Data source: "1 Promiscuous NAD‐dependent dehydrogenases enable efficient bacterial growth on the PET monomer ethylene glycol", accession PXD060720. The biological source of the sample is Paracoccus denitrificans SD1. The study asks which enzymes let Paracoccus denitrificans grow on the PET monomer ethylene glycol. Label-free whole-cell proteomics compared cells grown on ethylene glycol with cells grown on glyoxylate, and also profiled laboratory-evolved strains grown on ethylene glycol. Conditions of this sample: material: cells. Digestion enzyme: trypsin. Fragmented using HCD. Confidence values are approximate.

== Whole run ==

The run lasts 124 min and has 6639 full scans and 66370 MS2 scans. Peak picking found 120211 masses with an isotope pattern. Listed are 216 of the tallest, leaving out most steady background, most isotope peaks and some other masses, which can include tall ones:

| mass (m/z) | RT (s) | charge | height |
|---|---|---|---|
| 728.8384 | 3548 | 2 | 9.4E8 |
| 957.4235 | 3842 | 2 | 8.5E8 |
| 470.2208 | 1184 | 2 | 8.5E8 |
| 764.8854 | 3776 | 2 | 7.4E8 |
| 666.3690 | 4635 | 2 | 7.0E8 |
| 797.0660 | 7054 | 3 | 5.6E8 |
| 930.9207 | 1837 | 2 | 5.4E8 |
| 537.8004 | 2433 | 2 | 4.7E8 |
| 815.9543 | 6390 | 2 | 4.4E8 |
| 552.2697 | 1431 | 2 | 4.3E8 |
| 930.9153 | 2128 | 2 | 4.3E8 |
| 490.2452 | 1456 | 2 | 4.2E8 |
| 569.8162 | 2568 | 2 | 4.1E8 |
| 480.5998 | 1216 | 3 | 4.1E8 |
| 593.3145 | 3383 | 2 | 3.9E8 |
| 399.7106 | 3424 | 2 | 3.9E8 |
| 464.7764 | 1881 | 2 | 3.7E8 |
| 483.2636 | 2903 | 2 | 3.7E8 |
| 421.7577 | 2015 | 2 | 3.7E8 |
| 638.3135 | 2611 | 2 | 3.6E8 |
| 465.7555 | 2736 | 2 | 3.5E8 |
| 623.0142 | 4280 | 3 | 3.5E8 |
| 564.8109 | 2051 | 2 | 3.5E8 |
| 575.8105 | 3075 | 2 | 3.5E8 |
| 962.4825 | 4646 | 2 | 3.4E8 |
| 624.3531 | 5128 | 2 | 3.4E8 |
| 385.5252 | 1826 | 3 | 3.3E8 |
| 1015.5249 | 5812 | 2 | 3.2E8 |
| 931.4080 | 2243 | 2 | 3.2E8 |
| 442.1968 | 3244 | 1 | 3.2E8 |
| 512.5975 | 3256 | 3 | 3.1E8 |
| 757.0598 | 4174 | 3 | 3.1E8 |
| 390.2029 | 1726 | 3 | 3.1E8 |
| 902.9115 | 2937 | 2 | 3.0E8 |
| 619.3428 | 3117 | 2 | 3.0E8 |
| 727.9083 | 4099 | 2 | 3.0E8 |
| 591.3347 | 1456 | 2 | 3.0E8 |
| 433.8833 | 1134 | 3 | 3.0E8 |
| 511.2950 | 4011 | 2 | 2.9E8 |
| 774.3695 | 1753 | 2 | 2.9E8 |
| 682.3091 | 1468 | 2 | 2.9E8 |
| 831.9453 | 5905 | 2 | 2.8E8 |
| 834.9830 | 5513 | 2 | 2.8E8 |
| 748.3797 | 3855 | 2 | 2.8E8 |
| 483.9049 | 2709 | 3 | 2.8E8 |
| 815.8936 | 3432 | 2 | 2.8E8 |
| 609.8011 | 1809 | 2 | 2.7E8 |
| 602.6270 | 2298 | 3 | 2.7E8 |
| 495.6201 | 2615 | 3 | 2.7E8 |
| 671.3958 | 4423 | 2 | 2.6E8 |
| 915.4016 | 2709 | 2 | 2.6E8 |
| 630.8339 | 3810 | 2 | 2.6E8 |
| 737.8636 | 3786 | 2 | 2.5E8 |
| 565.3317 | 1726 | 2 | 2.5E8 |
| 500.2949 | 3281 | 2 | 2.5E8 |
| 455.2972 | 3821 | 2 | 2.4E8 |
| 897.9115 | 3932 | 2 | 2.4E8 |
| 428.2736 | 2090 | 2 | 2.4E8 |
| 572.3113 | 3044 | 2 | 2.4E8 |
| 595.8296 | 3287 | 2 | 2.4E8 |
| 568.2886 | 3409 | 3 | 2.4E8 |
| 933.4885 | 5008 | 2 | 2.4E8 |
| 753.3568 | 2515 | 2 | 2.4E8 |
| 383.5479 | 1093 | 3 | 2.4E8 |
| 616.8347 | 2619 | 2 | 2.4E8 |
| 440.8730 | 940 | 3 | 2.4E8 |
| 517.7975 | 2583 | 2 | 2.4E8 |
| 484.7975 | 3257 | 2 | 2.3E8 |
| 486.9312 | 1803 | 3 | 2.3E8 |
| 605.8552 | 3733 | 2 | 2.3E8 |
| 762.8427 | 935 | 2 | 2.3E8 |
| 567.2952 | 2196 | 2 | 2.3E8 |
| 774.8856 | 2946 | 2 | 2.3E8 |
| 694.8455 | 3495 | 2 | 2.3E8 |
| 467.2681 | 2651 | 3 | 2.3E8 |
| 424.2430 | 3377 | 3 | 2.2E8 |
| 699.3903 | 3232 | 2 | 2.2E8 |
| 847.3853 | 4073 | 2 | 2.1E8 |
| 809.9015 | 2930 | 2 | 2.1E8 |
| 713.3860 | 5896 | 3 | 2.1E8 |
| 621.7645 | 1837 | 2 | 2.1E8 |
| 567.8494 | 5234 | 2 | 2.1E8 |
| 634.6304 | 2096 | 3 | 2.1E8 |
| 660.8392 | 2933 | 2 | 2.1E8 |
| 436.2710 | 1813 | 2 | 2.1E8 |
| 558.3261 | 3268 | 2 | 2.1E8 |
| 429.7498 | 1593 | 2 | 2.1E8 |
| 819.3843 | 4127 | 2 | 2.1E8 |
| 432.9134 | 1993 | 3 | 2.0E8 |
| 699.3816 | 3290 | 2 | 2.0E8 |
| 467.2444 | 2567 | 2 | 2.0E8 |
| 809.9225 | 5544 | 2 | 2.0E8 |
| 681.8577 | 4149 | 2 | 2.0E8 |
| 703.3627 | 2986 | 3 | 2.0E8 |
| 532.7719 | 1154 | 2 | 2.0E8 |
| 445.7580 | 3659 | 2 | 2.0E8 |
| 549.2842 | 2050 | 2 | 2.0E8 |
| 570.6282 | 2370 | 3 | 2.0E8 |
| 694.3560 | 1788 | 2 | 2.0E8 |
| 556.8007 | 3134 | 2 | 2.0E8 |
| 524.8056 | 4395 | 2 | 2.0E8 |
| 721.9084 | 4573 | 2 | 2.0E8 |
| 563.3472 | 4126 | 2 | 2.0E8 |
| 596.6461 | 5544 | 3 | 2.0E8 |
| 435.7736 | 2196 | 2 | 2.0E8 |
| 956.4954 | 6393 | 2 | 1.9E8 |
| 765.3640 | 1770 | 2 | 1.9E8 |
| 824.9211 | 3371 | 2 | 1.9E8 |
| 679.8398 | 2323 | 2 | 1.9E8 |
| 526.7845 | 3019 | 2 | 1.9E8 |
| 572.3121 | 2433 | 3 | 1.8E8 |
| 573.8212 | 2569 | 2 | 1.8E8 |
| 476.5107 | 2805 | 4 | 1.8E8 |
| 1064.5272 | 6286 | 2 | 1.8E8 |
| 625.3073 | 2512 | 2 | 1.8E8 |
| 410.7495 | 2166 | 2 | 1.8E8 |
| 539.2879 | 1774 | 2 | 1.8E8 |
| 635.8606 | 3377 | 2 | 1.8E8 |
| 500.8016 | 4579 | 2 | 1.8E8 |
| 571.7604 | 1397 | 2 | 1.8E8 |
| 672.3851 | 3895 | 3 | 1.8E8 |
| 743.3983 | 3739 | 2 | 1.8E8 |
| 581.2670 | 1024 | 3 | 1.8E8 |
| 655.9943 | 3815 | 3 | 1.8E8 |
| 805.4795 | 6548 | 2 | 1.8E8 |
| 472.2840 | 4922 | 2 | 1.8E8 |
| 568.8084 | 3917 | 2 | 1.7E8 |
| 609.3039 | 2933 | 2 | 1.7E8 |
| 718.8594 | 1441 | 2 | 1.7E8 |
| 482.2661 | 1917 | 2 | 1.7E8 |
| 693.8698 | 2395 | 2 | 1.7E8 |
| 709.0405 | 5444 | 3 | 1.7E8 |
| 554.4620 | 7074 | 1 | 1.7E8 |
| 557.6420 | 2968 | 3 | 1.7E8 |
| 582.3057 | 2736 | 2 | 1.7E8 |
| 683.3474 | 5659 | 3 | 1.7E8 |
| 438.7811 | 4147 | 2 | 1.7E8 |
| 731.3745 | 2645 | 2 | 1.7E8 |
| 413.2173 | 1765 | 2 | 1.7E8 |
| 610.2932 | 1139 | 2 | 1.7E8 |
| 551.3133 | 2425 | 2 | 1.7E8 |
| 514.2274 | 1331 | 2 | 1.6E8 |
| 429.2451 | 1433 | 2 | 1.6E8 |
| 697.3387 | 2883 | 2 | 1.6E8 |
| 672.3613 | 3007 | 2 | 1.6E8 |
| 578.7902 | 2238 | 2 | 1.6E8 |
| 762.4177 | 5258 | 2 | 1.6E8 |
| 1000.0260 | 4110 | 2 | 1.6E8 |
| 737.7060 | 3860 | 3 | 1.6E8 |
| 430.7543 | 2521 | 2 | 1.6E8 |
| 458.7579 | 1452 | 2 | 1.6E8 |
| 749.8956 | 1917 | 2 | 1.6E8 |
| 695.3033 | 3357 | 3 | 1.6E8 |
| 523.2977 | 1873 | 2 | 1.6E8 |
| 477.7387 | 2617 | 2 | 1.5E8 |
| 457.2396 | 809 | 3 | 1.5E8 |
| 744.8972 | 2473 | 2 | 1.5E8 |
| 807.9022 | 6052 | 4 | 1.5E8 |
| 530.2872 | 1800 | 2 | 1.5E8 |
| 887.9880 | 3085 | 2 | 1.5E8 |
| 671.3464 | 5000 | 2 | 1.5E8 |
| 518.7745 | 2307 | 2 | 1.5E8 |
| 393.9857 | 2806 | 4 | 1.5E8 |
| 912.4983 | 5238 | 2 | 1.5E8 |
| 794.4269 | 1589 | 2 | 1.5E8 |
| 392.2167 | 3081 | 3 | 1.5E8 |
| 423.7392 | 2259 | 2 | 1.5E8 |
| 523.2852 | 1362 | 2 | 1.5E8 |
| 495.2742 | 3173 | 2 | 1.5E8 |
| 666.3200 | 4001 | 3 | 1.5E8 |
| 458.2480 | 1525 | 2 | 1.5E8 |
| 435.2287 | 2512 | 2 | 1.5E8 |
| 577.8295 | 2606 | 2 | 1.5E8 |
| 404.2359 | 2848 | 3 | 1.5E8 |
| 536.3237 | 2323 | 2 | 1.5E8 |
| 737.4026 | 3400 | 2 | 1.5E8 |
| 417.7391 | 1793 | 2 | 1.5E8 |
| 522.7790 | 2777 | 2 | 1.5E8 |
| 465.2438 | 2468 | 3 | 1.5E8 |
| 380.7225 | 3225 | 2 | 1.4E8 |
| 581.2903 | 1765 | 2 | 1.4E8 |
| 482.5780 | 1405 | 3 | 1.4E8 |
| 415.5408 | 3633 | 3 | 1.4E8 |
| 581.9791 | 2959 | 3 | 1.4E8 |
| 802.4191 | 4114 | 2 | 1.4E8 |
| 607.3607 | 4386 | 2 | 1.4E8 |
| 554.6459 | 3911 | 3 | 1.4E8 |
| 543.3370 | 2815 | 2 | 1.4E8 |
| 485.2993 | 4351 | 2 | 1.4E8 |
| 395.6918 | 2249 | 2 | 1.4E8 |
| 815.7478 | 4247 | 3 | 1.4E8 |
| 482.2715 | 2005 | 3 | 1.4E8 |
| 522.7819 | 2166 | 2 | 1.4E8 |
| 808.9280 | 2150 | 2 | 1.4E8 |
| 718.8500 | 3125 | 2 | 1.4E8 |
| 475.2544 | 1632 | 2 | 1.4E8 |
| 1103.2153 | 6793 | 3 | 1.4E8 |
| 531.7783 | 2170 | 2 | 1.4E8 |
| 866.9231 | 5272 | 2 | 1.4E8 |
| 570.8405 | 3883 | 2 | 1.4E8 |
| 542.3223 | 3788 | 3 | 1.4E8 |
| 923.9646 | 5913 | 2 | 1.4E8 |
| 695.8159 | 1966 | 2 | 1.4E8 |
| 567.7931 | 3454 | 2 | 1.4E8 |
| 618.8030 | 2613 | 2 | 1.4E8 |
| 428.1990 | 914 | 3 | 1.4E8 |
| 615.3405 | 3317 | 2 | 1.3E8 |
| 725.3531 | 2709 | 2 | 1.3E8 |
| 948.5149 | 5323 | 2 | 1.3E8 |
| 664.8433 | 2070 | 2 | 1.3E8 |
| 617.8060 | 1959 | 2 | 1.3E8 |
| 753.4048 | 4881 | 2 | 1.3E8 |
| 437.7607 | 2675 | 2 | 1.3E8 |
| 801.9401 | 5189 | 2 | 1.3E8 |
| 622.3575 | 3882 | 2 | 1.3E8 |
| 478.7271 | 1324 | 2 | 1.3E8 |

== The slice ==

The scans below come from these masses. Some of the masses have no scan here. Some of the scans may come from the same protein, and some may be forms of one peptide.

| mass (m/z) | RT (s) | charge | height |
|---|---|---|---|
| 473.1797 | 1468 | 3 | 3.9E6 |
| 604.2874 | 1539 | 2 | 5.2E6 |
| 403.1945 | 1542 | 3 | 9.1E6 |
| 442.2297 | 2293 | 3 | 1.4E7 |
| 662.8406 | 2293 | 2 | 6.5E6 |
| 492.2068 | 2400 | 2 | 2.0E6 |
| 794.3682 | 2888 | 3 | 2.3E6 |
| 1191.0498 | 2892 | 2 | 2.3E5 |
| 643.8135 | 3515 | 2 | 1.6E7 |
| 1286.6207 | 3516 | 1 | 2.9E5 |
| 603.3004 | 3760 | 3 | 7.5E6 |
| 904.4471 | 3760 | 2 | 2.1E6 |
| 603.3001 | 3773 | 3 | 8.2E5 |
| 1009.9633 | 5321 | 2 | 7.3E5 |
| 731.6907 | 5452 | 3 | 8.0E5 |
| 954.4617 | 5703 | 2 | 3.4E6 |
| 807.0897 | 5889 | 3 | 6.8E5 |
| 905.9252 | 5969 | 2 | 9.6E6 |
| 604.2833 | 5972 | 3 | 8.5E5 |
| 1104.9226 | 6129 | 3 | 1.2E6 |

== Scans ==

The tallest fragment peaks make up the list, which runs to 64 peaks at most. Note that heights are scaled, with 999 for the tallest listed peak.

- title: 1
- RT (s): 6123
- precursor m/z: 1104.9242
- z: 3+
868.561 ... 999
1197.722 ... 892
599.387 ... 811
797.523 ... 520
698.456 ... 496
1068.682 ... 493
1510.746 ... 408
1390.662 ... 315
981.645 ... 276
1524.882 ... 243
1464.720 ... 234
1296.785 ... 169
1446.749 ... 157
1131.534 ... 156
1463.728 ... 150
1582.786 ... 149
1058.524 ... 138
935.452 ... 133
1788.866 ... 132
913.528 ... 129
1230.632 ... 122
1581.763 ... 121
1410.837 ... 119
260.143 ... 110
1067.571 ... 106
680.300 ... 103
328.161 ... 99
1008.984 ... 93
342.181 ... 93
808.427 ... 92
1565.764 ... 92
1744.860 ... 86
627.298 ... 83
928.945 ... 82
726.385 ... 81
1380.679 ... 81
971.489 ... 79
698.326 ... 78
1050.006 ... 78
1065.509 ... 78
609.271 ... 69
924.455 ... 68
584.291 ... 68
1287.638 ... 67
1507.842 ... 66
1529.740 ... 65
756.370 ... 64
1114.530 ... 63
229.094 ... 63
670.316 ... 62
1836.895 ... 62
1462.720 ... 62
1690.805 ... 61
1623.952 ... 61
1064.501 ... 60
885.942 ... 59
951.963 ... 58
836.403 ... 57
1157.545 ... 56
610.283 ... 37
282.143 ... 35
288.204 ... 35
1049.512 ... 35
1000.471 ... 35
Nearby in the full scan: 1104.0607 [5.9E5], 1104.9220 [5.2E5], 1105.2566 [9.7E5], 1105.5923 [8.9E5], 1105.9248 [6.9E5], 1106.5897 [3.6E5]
Hits:
#1 MKPPFPAGAGLYGCPTTVNNVESIAVVPTILR [good, 90%]
Protein: NADH-quinone oxidoreductase chain 1 (nqo1, P29913)
Interpreted peaks:
y2: 288.204
y5: 599.387
y6: 698.456
y7: 797.523
y8: 868.561
y9: 981.645
y10: 1068.682
y11: 1197.722
y12: 1296.785
y13: 1410.837
y14: 1524.882
y15: 1623.952
y17 2+: 913.528
b2: 260.143
b11: 1067.571
b12: 1230.632
b13: 1287.638
b14: 1390.662
b18: 1788.866
b19 2+: 951.963
b20 2+: 1008.984
b21 2+: 1058.524
y14-NH3: 1507.842
b5-NH3: 584.291
b8-H2O: 808.427
b17-H2O 2+: 836.403
b18-H2O 2+: 885.942
b20-NH3 2+: 1000.471
b21-H2O 2+: 1049.512
b21-NH3 2+: 1050.006
b22-NH3 2+: 1114.530
b23-H2O 2+: 1157.545
NN internal: 229.094
VNN internal: 328.161
PPF internal: 342.181

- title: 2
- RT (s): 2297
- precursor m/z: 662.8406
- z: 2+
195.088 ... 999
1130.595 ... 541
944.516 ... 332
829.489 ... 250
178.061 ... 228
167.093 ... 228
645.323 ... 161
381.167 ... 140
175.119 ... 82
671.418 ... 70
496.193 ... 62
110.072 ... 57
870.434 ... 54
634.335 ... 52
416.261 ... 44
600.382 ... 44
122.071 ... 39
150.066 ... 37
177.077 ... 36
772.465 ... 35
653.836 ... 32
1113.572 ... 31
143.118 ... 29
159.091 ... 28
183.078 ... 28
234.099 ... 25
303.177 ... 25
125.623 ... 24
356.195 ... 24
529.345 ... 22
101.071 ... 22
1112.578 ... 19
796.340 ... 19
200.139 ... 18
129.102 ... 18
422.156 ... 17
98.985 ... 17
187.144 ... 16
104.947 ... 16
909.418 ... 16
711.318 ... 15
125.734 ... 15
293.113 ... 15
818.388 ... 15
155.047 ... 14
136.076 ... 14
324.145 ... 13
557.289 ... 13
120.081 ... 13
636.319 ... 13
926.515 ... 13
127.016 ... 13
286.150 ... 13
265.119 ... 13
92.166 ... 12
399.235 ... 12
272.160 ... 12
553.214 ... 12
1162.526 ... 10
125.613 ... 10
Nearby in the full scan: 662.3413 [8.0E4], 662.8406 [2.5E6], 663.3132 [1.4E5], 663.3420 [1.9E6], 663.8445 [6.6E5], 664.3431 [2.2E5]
Hits:
#1 GHWDGTAAIIQR [firm, 99%]
Protein: NADH-quinone oxidoreductase chain 1 (nqo1, P29913)
Interpreted peaks:
y1: 175.119
y2: 303.177
y3: 416.261
y4: 529.345
y5: 600.382
y6: 671.418
y7: 772.465
y8: 829.489
y9: 944.516
y10: 1130.595
y11 2+: 634.335
b2: 195.088
b3: 381.167
b4: 496.193
b5: 553.214
b8: 796.340
b9: 909.418
y2-NH3: 286.150
y3-NH3: 399.235
y10-H2O: 1112.578
y10-NH3: 1113.572
y10-NH3 2+: 557.289
b2-H2O: 177.077
a2: 167.093
p-H2O 2+: 653.836
HW internal: 324.145
immonium Q: 101.071
immonium H: 110.072
immonium W: 159.091

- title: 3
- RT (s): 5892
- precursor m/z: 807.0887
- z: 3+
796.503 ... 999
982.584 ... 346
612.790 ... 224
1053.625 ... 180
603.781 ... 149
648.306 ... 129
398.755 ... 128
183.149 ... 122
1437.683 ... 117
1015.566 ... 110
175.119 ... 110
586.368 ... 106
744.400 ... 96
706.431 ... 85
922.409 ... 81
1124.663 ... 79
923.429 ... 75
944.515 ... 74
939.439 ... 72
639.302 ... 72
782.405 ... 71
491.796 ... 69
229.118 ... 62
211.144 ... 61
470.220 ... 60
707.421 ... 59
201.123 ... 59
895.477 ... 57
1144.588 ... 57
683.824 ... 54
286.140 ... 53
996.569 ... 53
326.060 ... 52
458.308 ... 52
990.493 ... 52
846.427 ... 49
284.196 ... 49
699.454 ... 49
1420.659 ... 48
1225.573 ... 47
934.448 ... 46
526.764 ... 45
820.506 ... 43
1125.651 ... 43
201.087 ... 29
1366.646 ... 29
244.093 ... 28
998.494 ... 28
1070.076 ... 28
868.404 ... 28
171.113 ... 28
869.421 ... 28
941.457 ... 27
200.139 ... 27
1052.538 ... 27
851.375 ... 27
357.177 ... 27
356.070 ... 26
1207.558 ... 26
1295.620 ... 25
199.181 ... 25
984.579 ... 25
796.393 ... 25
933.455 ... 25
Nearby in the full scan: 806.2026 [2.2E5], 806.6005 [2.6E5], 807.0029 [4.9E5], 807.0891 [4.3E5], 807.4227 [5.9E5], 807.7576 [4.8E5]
Hits:
#1 QVEGHTICALGDAAAWPIQGLIR [good, 90%]
Protein: NADH-quinone oxidoreductase chain 1 (nqo1, P29913)
Interpreted peaks:
y1: 175.119
y4: 458.308
y5: 586.368
y6: 699.454
y7: 796.503
y7 2+: 398.755
y8: 982.584
y8 2+: 491.796
y9: 1053.625
y10: 1124.663
b3: 357.177
b8: 868.404
b9: 939.439
b9 2+: 470.220
b10 2+: 526.764
b12 2+: 612.790
b13: 1295.620
b13 2+: 648.306
b14: 1366.646
b14 2+: 683.824
b15: 1437.683
b8-NH3: 851.375
b9-NH3: 922.409
b12-NH3: 1207.558
b12-H2O 2+: 603.781
b13-H2O 2+: 639.302
b15-NH3: 1420.659
a2: 200.139
LG internal: 171.113
PI-CO internal: 183.149
VE-CO internal: 201.123
PI internal: 211.144
VE internal: 229.118
GDA internal: 244.093
GLI internal: 284.196
VEG internal: 286.140

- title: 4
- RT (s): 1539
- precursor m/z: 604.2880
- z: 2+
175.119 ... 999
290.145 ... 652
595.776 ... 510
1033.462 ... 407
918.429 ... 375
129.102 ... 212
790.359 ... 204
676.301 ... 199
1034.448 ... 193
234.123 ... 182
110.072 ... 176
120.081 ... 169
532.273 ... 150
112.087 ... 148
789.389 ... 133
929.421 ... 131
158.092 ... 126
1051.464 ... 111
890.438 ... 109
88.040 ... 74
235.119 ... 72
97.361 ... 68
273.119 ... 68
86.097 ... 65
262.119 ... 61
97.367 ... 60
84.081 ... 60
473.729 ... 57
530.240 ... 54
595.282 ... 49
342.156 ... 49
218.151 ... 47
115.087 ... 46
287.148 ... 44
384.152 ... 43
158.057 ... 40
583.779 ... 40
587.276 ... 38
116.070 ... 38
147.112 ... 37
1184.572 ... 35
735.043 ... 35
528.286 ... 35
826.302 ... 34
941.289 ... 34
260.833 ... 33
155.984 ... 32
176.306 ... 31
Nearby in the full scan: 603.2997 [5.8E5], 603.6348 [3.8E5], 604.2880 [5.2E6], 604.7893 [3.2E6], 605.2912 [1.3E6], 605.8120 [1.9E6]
Hits:
#1 NFREEIEDR [firm, 99%]
Protein: NADH-quinone oxidoreductase chain 1 (nqo1, P29913)
Interpreted peaks:
y1: 175.119
y2: 290.145
y4: 532.273
y6: 790.359
y7 2+: 473.729
b2: 262.119
b5: 676.301
b6: 789.389
b7: 918.429
b8: 1033.462
y1-NH3: 158.092
y2-NH3: 273.119
y7-NH3: 929.421
b4-NH3: 530.240
a2: 234.123
a7: 890.438
p-H2O 2+: 595.282
p-NH3 2+: 595.776
immonium L/I: 86.097
immonium D: 88.040
immonium R-NH3: 112.087
immonium F: 120.081

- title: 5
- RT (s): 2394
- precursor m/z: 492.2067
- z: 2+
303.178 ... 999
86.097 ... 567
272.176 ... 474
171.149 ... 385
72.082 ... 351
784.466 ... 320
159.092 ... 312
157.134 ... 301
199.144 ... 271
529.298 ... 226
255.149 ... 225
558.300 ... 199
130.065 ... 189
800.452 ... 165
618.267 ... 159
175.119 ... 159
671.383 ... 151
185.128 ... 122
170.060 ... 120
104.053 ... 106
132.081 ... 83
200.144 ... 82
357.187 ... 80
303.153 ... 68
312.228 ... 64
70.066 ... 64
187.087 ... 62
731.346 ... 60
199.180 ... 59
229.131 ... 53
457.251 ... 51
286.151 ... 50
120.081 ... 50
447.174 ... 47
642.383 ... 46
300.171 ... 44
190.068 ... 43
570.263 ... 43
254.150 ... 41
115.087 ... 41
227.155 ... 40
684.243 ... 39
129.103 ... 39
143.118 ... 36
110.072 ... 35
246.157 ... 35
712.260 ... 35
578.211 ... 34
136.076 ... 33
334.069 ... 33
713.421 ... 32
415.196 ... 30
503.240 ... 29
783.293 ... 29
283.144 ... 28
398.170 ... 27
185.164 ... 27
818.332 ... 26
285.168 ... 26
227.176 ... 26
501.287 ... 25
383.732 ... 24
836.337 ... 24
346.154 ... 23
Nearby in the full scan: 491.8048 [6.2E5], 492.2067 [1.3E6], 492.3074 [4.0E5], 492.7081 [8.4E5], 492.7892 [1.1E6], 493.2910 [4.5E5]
Hits:
#1 EGTGWM(+15.99)MR [speculative, 30%]
#2 EGTGWMM(+15.99)R [speculative, 25%]
#3 other [tentative, 45%]
The fragments leave the site open.
Protein: NADH-quinone oxidoreductase chain 1 (nqo1, P29913), if the peptide is right
Interpreted peaks (top candidate):
y1: 175.119
immonium M: 104.053
immonium W: 159.092
Another precursor seems to contribute: ALSALPGVEK/2 at m/z 492.79, with b2 185.128, y5 529.298, y6 642.383, y7 713.421, y8 800.452

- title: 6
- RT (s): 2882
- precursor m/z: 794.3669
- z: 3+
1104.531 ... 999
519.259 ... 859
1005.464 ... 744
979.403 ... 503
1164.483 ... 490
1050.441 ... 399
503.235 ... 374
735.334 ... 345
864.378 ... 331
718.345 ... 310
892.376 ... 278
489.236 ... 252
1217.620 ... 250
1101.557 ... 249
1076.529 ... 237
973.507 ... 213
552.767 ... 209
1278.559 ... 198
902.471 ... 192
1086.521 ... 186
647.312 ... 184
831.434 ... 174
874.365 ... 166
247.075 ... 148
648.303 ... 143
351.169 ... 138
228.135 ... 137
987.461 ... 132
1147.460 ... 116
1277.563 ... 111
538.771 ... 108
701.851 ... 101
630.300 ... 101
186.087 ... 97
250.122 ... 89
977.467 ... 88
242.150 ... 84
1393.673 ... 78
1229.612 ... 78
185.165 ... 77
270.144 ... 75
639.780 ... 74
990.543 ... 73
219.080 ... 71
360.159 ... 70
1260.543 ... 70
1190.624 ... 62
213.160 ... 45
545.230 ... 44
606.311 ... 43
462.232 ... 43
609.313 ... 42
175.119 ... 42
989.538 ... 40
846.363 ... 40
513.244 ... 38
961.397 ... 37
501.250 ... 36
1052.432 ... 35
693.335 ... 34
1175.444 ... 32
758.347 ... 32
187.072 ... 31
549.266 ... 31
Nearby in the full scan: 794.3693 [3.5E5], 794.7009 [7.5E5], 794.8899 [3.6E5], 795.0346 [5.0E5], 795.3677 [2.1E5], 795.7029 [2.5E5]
Hits:
#1 ESDGRPSYLVINADESEPATCK [good, 90%]
Protein: NADH-quinone oxidoreductase chain 1 (nqo1, P29913)
Interpreted peaks:
y2: 250.122
y3: 351.169
y5: 519.259
y6: 648.303
y7: 735.334
y8: 864.378
y9: 979.403
y10: 1050.441
y11: 1164.483
y12: 1277.563
b5: 545.230
b8: 892.376
b9: 1005.464
b9 2+: 503.235
b10: 1104.531
b10 2+: 552.767
b11: 1217.620
b11 2+: 609.313
b13 2+: 701.851
y5-H2O: 501.250
y8-H2O: 846.363
y9-H2O: 961.397
y11-NH3: 1147.460
y12-NH3: 1260.543
b8-H2O: 874.365
b9-H2O: 987.461
b10-H2O: 1086.521
b13-NH3 2+: 693.335
a9: 977.467
LV-CO internal: 185.165
NA internal: 186.087
AD internal: 187.072
LV internal: 213.160
IN internal: 228.135
PAT internal: 270.144

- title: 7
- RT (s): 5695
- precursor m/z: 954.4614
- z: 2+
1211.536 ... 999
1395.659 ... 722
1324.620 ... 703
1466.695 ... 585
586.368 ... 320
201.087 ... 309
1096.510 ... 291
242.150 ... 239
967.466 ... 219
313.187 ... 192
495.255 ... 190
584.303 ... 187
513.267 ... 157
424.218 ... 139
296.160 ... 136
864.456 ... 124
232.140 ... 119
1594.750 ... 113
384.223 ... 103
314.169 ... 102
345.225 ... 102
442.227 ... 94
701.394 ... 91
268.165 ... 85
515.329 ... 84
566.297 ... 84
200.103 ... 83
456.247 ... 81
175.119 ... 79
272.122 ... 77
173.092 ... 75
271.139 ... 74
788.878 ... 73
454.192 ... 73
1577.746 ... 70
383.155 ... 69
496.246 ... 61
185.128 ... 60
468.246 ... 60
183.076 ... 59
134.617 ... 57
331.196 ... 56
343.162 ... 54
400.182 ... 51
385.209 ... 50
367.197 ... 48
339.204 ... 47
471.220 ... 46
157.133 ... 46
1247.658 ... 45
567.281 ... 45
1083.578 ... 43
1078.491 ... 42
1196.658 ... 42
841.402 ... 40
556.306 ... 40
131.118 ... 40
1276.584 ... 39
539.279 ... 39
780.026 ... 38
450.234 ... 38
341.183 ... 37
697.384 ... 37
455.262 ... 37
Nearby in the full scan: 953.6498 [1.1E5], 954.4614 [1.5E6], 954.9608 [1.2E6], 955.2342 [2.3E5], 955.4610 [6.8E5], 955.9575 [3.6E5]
Hits:
#1 EALQAAIDECYDAGLLGR [good, 90%]
Protein: NADH-quinone oxidoreductase chain 1 (nqo1, P29913)
Interpreted peaks:
y1: 175.119
y2: 232.140
y3: 345.225
y5: 515.329
y6: 586.368
y7: 701.394
y8: 864.456
y9: 967.466
y10: 1096.510
y11: 1211.536
y12: 1324.620
y13: 1395.659
y14: 1466.695
y15: 1594.750
b2: 201.087
b3: 314.169
b4: 442.227
b5: 513.267
b6: 584.303
b7: 697.384
y10-H2O: 1078.491
y15-H2O 2+: 788.878
b2-H2O: 183.076
b3-H2O: 296.160
b4-H2O: 424.218
b5-H2O: 495.255
b5-NH3: 496.246
b6-H2O: 566.297
b6-NH3: 567.281
a2: 173.092
a6: 556.306
AL-CO internal: 157.133
AL internal: 185.128
QA internal: 200.103
LQ internal: 242.150
QAA internal: 271.139
ALQ internal: 313.187
ALQA internal: 384.223

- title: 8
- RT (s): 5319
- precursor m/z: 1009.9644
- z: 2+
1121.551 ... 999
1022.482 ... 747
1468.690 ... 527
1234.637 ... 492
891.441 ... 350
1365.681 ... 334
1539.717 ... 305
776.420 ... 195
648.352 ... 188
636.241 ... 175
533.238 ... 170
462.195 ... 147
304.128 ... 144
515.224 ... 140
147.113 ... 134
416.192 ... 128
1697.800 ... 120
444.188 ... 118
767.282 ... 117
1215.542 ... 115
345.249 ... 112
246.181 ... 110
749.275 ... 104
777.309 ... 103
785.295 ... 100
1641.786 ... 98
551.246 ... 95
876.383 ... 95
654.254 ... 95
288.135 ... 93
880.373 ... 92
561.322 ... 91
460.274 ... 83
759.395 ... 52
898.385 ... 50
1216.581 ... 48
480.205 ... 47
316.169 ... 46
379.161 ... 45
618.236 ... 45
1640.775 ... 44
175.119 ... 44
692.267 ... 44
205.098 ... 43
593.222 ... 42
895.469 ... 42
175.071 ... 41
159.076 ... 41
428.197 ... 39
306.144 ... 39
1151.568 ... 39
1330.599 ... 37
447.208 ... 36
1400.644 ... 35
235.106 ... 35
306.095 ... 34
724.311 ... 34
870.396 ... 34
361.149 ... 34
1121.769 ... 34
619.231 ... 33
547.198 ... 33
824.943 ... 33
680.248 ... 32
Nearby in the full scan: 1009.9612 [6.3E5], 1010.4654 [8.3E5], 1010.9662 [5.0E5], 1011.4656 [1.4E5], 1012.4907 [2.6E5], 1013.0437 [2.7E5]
Hits:
#1 SSFGTACMIVMDQSTDVVK [good, 90%]
Protein: NADH-quinone oxidoreductase chain 1 (nqo1, P29913)
Interpreted peaks:
y1: 147.113
y2: 246.181
y3: 345.249
y4: 460.274
y5: 561.322
y6: 648.352
y7: 776.420
y8: 891.441
y9: 1022.482
y10: 1121.551
y11: 1234.637
y12: 1365.681
y13: 1468.690
y14: 1539.717
y15: 1640.775
y16: 1697.800
b2: 175.071
b4: 379.161
b5: 480.205
b6: 551.246
b7: 654.254
b8: 785.295
b9: 898.385
y7-NH3: 759.395
b3-H2O: 304.128
b4-H2O: 361.149
b5-H2O: 462.195
b6-H2O: 533.238
b7-H2O: 636.241
b8-H2O: 767.282
b9-H2O: 880.373
GT internal: 159.076
FG internal: 205.098
SF internal: 235.106
FGT-H2O internal: 288.135
ACM internal: 306.095
FGT internal: 306.144
CMIV internal: 447.208

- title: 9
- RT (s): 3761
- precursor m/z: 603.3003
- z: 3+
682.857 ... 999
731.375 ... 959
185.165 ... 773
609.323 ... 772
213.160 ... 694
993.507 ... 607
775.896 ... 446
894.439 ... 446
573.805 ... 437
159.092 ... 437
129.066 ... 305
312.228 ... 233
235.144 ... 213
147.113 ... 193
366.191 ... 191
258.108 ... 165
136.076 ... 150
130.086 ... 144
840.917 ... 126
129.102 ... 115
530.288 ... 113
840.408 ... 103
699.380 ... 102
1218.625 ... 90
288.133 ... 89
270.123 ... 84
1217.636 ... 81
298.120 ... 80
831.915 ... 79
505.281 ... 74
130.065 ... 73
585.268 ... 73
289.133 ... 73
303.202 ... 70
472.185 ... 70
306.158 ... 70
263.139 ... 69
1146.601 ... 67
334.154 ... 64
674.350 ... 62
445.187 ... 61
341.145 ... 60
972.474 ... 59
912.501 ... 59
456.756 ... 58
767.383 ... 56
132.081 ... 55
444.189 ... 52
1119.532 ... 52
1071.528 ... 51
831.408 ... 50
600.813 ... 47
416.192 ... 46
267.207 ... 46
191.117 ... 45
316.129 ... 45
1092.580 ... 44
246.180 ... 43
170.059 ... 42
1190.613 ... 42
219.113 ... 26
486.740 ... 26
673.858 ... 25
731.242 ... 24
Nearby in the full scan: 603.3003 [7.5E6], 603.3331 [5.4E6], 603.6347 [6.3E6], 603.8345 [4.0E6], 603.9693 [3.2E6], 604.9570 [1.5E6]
Hits:
#1 GAEWFASFGRPNNAGVK [firm, 99%]
Protein: NADH-quinone oxidoreductase chain 1 (nqo1, P29913)
Interpreted peaks:
y1: 147.113
y2: 246.180
y3: 303.202
y7: 699.380
y9: 912.501
y9 2+: 456.756
y10 2+: 530.288
y11: 1146.601
y11 2+: 573.805
y12: 1217.636
y12 2+: 609.323
y13 2+: 682.857
y14 2+: 775.896
b2: 129.066
b3: 258.108
b4: 444.189
y1-H2O: 129.102
y1-NH3: 130.086
y12-NH3 2+: 600.813
y13-H2O 2+: 673.858
y13-NH3 2+: 674.350
y14-NH3 2+: 767.383
a4: 416.192
FA-CO internal: 191.117
FA internal: 219.113
EW-CO internal: 288.133
EW-H2O internal: 298.120
WF-CO internal: 306.158
EW internal: 316.129
WF internal: 334.154
immonium W: 159.092
Another precursor seems to contribute: LVVYPENMLK/2 at m/z 603.33, with b2 213.160, b3 312.228, y4 505.281, y6 731.375, y7 894.439, y8 993.507, y9 1092.580

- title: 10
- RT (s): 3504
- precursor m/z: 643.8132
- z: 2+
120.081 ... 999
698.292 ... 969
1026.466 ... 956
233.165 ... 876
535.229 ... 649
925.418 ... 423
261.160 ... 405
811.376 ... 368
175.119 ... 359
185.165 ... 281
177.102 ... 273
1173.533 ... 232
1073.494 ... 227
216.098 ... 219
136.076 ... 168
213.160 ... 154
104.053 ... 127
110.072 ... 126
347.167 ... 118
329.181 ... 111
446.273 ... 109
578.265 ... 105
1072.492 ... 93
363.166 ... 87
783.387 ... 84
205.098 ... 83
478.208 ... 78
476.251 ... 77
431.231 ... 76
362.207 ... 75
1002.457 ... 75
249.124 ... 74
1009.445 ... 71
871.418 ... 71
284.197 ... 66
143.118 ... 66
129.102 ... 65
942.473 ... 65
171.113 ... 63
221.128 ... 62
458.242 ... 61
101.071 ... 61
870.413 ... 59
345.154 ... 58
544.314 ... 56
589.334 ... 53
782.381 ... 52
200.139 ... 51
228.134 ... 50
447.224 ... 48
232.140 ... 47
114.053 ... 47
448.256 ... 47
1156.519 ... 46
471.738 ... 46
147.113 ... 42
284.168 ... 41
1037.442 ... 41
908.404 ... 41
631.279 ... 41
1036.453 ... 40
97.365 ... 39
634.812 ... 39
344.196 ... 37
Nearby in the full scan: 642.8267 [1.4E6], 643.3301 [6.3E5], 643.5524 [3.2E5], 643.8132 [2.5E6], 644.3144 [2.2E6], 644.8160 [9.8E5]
Hits:
#1 IFTNLYGMGDR [firm, 99%]
Protein: NADH-quinone oxidoreductase chain 1 (nqo1, P29913)
Interpreted peaks:
y1: 175.119
y3: 347.167
y4: 478.208
y5: 535.229
y6: 698.292
y7: 811.376
y8: 925.418
y9: 1026.466
y10: 1173.533
b2: 261.160
b3: 362.207
b4: 476.251
b5: 589.334
y9-NH3: 1009.445
y10-NH3: 1156.519
y10-H2O 2+: 578.265
b3-H2O: 344.196
b4-H2O: 458.242
a2: 233.165
a4: 448.256
p-H2O 2+: 634.812
NL-CO internal: 200.139
TN internal: 216.098
FT-CO internal: 221.128
NL internal: 228.134
FT internal: 249.124
TNL internal: 329.181
FTN-H2O internal: 345.154
FTN internal: 363.166
immonium M: 104.053
immonium F: 120.081
immonium Y: 136.076

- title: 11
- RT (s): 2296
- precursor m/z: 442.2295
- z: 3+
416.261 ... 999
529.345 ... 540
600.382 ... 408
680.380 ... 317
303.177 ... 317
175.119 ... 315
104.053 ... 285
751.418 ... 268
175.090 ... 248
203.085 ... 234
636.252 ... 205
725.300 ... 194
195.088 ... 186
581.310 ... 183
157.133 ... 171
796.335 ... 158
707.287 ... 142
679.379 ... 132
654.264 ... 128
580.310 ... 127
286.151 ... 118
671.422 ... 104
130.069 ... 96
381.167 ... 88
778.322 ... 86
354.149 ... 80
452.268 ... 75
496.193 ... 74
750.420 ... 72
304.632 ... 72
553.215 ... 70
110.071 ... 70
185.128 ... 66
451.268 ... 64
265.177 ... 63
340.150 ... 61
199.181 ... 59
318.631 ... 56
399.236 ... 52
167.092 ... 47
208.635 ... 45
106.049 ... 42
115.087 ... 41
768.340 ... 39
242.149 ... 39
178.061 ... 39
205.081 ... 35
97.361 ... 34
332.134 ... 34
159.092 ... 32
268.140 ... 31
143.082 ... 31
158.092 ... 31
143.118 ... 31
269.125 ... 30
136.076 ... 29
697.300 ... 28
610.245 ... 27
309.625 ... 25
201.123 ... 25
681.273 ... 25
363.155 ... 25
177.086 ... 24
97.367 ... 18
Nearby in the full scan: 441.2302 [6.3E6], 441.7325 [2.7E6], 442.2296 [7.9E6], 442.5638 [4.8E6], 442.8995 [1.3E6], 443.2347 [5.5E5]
Same neutral mass as scan 2, at another charge and at about the same time. The peaks in common include that scan's b5, b8, y1, y2, y3, y4, y5 and y6.
Hits:
#1 GHWDGTAAIIQR [firm, 99%]
Protein: NADH-quinone oxidoreductase chain 1 (nqo1, P29913)
Interpreted peaks:
y1: 175.119
y2: 303.177
y3: 416.261
y3 2+: 208.635
y4: 529.345
y4 2+: 265.177
y5: 600.382
y6: 671.422
b2: 195.088
b3: 381.167
b4: 496.193
b5: 553.215
b6: 654.264
b7: 725.300
b7 2+: 363.155
b8: 796.335
y1-NH3: 158.092
y2-NH3: 286.151
y3-NH3: 399.236
b6-H2O: 636.252
b6-H2O 2+: 318.631
b7-H2O: 707.287
b7-H2O 2+: 354.149
b8-H2O: 778.322
a2: 167.092
a7: 697.300
a8: 768.340
AA-CO internal: 115.087
AA internal: 143.082
AI-CO internal: 157.133
AI internal: 185.128
IQ internal: 242.149
immonium H: 110.071
immonium W: 159.092

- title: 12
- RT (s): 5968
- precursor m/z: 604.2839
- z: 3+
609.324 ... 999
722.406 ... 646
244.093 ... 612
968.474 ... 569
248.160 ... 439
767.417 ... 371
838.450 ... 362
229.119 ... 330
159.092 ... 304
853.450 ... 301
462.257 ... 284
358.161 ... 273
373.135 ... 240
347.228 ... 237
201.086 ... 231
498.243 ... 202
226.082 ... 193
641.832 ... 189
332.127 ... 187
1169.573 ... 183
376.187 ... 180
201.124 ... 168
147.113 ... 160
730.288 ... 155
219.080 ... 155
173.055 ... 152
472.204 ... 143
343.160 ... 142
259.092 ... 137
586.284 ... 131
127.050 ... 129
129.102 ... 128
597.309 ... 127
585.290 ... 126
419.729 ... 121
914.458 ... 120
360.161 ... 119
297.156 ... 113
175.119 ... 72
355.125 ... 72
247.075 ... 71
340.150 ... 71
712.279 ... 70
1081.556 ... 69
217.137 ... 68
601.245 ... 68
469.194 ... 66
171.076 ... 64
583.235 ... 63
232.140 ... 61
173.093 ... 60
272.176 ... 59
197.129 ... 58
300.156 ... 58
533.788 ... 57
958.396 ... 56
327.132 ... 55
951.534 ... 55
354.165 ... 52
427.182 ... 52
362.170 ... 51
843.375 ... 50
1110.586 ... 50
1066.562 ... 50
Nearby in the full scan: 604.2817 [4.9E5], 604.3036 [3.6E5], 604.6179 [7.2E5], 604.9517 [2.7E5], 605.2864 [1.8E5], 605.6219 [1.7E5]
Hits:
#1 GDAEVEEIDMLFDVTK [firm, 99%]
Protein: NADH-quinone oxidoreductase chain 1 (nqo1, P29913)
Interpreted peaks:
y1: 147.113
y2: 248.160
y3: 347.228
y4: 462.257
y5: 609.324
y6: 722.406
y7: 853.450
y8: 968.474
y9: 1081.556
b2: 173.055
b3: 244.093
b4: 373.135
b5: 472.204
b6: 601.245
b7: 730.288
b8: 843.375
b9: 958.396
y1-H2O: 129.102
b3-H2O: 226.082
b4-H2O: 355.125
b6-H2O: 583.235
b7-H2O: 712.279
AE-CO internal: 173.093
AE internal: 201.086
VT internal: 201.124
DM-CO internal: 219.080
EV internal: 229.119
DM internal: 247.075
EE internal: 259.092
AEV internal: 300.156
EVE-H2O internal: 340.150
EVE internal: 358.161
IDM internal: 360.161
FDV internal: 362.170
LFD internal: 376.187

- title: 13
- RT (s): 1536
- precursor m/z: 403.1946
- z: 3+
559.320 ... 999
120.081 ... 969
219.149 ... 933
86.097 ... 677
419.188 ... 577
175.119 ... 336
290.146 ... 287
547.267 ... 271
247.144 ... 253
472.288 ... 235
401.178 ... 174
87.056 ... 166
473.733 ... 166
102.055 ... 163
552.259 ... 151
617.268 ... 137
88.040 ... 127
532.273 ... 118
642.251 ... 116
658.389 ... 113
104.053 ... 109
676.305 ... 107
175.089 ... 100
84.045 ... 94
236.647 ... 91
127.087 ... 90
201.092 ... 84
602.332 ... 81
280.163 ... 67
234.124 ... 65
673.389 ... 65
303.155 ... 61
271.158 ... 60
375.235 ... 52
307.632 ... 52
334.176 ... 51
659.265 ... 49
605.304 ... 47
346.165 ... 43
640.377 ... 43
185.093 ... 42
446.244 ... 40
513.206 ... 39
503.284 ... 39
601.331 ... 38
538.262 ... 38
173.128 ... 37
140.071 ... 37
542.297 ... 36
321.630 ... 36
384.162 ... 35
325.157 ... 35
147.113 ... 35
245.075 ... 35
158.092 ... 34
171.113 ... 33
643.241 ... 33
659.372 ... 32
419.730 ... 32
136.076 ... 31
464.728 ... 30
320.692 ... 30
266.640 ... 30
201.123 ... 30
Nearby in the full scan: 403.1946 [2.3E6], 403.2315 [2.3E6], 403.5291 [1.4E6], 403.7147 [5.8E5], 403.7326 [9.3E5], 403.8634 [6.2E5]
Same neutral mass as scan 4, in a different charge state and at about the same time. Recurring here: that scan's b5, y1, y2, y4 and y7 2+.
Hits:
#1 NFREEIEDR [firm, 99%]
Protein: NADH-quinone oxidoreductase chain 1 (nqo1, P29913)
Interpreted peaks:
y1: 175.119
y2: 290.146
y3: 419.188
y4: 532.273
y4 2+: 266.640
y7 2+: 473.733
b4: 547.267
b5: 676.305
y1-NH3: 158.092
y3-H2O: 401.178
y3-H2O 2+: 201.092
y7-H2O 2+: 464.728
y8-H2O 2+: 538.262
a1: 87.056
a2: 234.124
ED internal: 245.075
immonium E-H2O: 84.045
immonium L/I: 86.097
immonium D: 88.040
immonium E: 102.055
immonium F: 120.081
Another precursor seems to contribute: FVSPTVR/2 at m/z 403.23, with b2 247.144, b3 334.176, y3 375.235, y4 472.288, y5 559.320, y6 658.389

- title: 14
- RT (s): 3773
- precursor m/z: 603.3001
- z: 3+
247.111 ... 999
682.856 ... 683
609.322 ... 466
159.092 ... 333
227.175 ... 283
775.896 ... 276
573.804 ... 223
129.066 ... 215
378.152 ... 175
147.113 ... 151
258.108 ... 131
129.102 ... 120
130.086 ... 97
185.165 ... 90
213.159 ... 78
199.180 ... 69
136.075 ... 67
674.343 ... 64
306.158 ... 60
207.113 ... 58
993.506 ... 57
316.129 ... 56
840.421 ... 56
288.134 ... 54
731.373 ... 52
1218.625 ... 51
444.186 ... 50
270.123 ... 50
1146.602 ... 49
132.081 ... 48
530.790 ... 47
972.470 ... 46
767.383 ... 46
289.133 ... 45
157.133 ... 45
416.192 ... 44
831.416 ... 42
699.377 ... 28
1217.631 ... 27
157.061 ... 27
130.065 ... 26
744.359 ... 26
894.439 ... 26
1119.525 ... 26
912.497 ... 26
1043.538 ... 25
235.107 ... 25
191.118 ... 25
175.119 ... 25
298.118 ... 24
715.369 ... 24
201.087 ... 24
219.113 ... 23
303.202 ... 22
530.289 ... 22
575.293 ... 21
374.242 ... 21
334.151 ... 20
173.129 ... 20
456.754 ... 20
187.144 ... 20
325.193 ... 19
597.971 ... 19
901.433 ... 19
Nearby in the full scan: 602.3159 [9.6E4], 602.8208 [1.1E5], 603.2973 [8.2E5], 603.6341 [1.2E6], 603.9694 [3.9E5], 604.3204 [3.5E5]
Same precursor as scan 9 and at about the same time. Recurring here: that scan's y9 2+, y10 2+, y11, y11 2+, y12, y12 2+, y13 2+ and y14 2+.
Hits:
#1 GAEWFASFGRPNNAGVK [firm, 99%]
Protein: NADH-quinone oxidoreductase chain 1 (nqo1, P29913)
Interpreted peaks:
y1: 147.113
y3: 303.202
y4: 374.242
y7: 699.377
y9: 912.497
y9 2+: 456.754
y10 2+: 530.289
y11: 1146.602
y11 2+: 573.804
y12: 1217.631
y12 2+: 609.322
y13 2+: 682.856
y14 2+: 775.896
y15 2+: 840.421
b2: 129.066
b3: 258.108
b4: 444.186
y1-H2O: 129.102
y1-NH3: 130.086
y13-NH3 2+: 674.343
y14-NH3 2+: 767.383
y15-H2O 2+: 831.416
a4: 416.192
FA-CO internal: 191.118
AE internal: 201.087
SF-CO internal: 207.113
FA internal: 219.113
SF internal: 235.107
EW-CO internal: 288.134
EW-H2O internal: 298.118
EW internal: 316.129
immonium W: 159.092

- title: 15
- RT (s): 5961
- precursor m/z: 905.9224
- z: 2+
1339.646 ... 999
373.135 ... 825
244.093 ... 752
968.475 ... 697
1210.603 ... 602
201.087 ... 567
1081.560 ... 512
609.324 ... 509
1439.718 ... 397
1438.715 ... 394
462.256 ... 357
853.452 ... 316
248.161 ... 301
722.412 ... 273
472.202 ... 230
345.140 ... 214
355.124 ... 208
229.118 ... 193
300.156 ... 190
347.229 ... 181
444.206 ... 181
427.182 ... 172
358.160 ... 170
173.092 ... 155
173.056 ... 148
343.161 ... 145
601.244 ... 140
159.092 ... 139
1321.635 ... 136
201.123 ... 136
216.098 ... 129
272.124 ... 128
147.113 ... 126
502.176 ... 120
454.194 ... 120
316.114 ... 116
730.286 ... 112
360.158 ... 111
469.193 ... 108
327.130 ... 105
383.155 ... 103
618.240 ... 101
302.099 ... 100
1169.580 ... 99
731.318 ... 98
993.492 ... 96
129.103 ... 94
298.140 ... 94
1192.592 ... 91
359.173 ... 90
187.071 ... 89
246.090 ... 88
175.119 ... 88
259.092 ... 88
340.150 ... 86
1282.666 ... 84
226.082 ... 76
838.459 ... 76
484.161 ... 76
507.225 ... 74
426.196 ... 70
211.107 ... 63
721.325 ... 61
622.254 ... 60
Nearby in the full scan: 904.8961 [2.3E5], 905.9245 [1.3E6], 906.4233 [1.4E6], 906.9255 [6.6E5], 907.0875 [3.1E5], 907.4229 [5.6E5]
The same neutral mass as scan 12, at another charge and at about the same time. Shared peaks include scan 12's y2, y3, y4, y5, y6, y7, y8 and y9.
Hits:
#1 GDAEVEEIDMLFDVTK [firm, 99%]
Protein: NADH-quinone oxidoreductase chain 1 (nqo1, P29913)
Interpreted peaks:
y1: 147.113
y2: 248.161
y3: 347.229
y4: 462.256
y5: 609.324
y6: 722.412
y7: 853.452
y8: 968.475
y9: 1081.560
y10: 1210.603
y11: 1339.646
y12: 1438.715
b2: 173.056
b3: 244.093
b4: 373.135
b5: 472.202
b6: 601.244
b7: 730.286
y1-H2O: 129.103
y10-H2O: 1192.592
y11-H2O: 1321.635
b3-H2O: 226.082
b4-H2O: 355.124
b5-H2O: 454.194
a3: 216.098
a4: 345.140
a5: 444.206
AE-CO internal: 173.092
DA internal: 187.071
AE internal: 201.087
VT internal: 201.123
EV-H2O internal: 211.107
EV internal: 229.118
EE internal: 259.092
AEV internal: 300.156
DAE internal: 316.114
EVE-H2O internal: 340.150
EVE internal: 358.160
IDM internal: 360.158
DMLF internal: 507.225
y12 isotope: 1439.718

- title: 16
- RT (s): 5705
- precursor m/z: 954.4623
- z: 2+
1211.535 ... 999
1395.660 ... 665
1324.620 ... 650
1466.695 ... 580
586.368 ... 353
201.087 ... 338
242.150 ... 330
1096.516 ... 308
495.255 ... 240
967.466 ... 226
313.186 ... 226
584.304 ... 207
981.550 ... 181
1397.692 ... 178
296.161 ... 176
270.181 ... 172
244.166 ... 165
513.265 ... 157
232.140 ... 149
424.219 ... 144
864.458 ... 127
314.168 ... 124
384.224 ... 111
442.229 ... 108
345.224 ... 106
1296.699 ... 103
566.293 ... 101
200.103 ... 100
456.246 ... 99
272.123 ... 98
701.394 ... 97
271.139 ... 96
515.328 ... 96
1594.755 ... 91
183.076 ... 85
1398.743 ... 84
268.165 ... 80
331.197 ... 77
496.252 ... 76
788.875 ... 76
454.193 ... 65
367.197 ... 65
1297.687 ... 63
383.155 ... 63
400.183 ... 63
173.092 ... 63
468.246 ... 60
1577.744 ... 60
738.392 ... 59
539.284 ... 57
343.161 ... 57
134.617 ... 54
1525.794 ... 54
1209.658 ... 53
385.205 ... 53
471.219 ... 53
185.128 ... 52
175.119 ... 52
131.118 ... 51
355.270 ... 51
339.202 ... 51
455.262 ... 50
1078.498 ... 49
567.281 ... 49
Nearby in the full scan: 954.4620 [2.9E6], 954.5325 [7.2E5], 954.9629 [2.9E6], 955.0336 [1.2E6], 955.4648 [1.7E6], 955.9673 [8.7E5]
The same precursor as scan 7 and at about the same time. Recurring here: that scan's y8, y9, y10, y11, y12, y13, y14 and y15.
Hits:
#1 EALQAAIDECYDAGLLGR [good, 90%]
Protein: NADH-quinone oxidoreductase chain 1 (nqo1, P29913)
Interpreted peaks:
y1: 175.119
y2: 232.140
y3: 345.224
y5: 515.328
y6: 586.368
y7: 701.394
y8: 864.458
y9: 967.466
y10: 1096.516
y11: 1211.535
y12: 1324.620
y13: 1395.660
y14: 1466.695
y15: 1594.755
b2: 201.087
b3: 314.168
b4: 442.229
b5: 513.265
b6: 584.304
y10-H2O: 1078.498
y15-H2O 2+: 788.875
b2-H2O: 183.076
b3-H2O: 296.161
b4-H2O: 424.219
b5-H2O: 495.255
b6-H2O: 566.293
b6-NH3: 567.281
a2: 173.092
AL internal: 185.128
QA internal: 200.103
LQ internal: 242.150
QAA internal: 271.139
ALQ internal: 313.186
ALQA internal: 384.224
Another precursor seems to contribute: VGIIQTSLDPAAAWAAVPK/2 at m/z 954.53, with y2 244.166, b3 270.181, y10 981.550, y12 1209.658, y13 1296.699, y15 1525.794

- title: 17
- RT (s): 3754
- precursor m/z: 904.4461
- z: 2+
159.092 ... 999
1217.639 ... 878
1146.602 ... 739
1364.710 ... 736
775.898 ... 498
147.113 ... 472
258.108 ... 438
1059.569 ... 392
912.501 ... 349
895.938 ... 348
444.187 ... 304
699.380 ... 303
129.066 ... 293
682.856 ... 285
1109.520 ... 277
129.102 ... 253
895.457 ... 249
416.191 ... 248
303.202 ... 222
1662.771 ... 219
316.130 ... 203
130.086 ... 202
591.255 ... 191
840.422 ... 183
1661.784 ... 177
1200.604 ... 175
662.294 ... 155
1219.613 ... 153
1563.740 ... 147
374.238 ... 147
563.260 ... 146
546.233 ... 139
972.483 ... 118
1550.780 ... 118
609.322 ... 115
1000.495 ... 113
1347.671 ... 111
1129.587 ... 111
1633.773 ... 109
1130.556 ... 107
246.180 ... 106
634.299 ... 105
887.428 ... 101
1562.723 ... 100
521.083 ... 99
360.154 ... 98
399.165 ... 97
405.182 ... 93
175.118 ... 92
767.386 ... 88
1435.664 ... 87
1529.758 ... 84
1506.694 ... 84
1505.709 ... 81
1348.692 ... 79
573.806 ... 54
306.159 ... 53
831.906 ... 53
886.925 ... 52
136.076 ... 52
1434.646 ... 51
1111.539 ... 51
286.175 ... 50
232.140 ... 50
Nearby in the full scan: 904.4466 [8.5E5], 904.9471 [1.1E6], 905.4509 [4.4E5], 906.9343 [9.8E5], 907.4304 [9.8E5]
The same neutral mass as scan 14, at another charge and at about the same time. Shared peaks include scan 14's y9, y11, y11 2+, y12, y12 2+, y13 2+, y14 2+ and y15 2+.
Hits:
#1 GAEWFASFGRPNNAGVK [firm, 99%]
Protein: NADH-quinone oxidoreductase chain 1 (nqo1, P29913)
Interpreted peaks:
y1: 147.113
y2: 246.180
y3: 303.202
y4: 374.238
y7: 699.380
y9: 912.501
y10: 1059.569
y11: 1146.602
y11 2+: 573.806
y12: 1217.639
y12 2+: 609.322
y13: 1364.710
y13 2+: 682.856
y14: 1550.780
y14 2+: 775.898
y15 2+: 840.422
b2: 129.066
b3: 258.108
b4: 444.187
b5: 591.255
b6: 662.294
b10: 1109.520
b13: 1434.646
b14: 1505.709
b15: 1562.723
b16: 1661.784
y1-H2O: 129.102
y1-NH3: 130.086
y3-NH3: 286.175
y11-NH3: 1129.587
y12-NH3: 1200.604
y13-NH3: 1347.671
y14-NH3 2+: 767.386
y15-NH3 2+: 831.906
a4: 416.191
a5: 563.260
a6: 634.299
p-NH3 2+: 895.938
EW internal: 316.130
immonium W: 159.092

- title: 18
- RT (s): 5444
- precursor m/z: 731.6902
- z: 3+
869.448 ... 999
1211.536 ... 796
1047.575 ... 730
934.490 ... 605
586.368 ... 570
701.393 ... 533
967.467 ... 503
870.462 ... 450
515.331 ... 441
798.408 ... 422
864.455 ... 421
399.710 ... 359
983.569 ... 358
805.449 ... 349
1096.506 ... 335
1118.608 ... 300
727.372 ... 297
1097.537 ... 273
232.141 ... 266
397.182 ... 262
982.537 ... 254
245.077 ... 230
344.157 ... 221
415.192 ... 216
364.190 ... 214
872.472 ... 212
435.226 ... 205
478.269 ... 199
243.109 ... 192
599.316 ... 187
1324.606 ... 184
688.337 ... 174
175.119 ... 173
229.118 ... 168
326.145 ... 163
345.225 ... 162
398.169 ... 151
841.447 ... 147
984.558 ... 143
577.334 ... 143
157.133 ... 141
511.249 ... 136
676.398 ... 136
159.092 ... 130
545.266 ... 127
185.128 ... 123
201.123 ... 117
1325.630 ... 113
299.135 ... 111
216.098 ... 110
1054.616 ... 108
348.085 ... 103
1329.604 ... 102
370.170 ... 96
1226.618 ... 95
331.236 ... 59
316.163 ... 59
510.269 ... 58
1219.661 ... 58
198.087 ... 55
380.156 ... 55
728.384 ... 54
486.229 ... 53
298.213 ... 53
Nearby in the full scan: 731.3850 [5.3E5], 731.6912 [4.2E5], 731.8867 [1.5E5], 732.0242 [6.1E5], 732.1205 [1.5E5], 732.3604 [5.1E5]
Compared with scan 16, this peptide measures about 285.14 Da heavier. Shared peaks include scan 16's y5, y6, y7, y8, y9, y10, y11 and y12. Moved by the same mass: scan 16's b2 to 486.229 (b4 here), b3 to 599.316 (b5 here), b4 to 727.372 (b6 here), b5 to 798.408 (b7 here), b6 to 869.448 (b8 here).
Hits:
#1 EREALQAAIDECYDAGLLGR [good, 90%]
Protein: NADH-quinone oxidoreductase chain 1 (nqo1, P29913)
Interpreted peaks:
y1: 175.119
y2: 232.141
y3: 345.225
y5: 515.331
y6: 586.368
y7: 701.393
y8: 864.455
y9: 967.467
y10: 1096.506
y11: 1211.536
y12: 1324.606
b3: 415.192
b4: 486.229
b5: 599.316
b6: 727.372
b6 2+: 364.190
b7: 798.408
b7 2+: 399.710
b8: 869.448
b8 2+: 435.226
b9: 982.537
b12: 1329.604
b3-H2O: 397.182
b3-NH3: 398.169
a8: 841.447
AL-CO internal: 157.133
AL internal: 185.128
ID-CO internal: 201.123
ID internal: 229.118
DE internal: 245.077
DEC internal: 348.085

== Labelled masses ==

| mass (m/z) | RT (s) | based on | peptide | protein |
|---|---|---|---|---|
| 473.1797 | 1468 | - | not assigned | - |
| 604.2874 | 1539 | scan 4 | NFREEIEDR | nqo1 |
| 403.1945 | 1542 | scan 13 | NFREEIEDR | nqo1 |
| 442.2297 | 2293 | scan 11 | GHWDGTAAIIQR | nqo1 |
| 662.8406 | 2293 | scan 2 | GHWDGTAAIIQR | nqo1 |
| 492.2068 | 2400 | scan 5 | EGTGWM(+15.99)MR (only a guess) | nqo1, if the peptide is right |
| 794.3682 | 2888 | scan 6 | ESDGRPSYLVINADESEPATCK | nqo1 |
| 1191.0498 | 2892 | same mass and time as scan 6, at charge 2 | ESDGRPSYLVINADESEPATCK | nqo1 |
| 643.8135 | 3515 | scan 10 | IFTNLYGMGDR | nqo1 |
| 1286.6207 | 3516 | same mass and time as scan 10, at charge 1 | IFTNLYGMGDR | nqo1 |
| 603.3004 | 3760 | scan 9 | GAEWFASFGRPNNAGVK | nqo1 |
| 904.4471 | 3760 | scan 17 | GAEWFASFGRPNNAGVK | nqo1 |
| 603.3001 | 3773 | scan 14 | GAEWFASFGRPNNAGVK | nqo1 |
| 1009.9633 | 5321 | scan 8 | SSFGTACMIVMDQSTDVVK | nqo1 |
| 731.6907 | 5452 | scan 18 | EREALQAAIDECYDAGLLGR | nqo1 |
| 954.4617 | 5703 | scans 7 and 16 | EALQAAIDECYDAGLLGR | nqo1 |
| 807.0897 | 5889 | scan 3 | QVEGHTICALGDAAAWPIQGLIR | nqo1 |
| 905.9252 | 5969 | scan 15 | GDAEVEEIDMLFDVTK | nqo1 |
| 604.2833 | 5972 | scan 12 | GDAEVEEIDMLFDVTK | nqo1 |
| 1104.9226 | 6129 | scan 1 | MKPPFPAGAGLYGCPTTVNNVESIAVVPTILR | nqo1 |

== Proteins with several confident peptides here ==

- Scans 1, 2, 3, 4, 6, 7, 8, 9, 10, 11, 12, 13, 14, 15, 16, 17 and 18: 11 peptides of NADH-quinone oxidoreductase chain 1 (nqo1, P29913). These scans cover residues 8-18, 27-38, 72-93, 132-151, 192-223, 225-241, 314-332 and 369-416 of its 431 residues. Scan 5 may belong here too.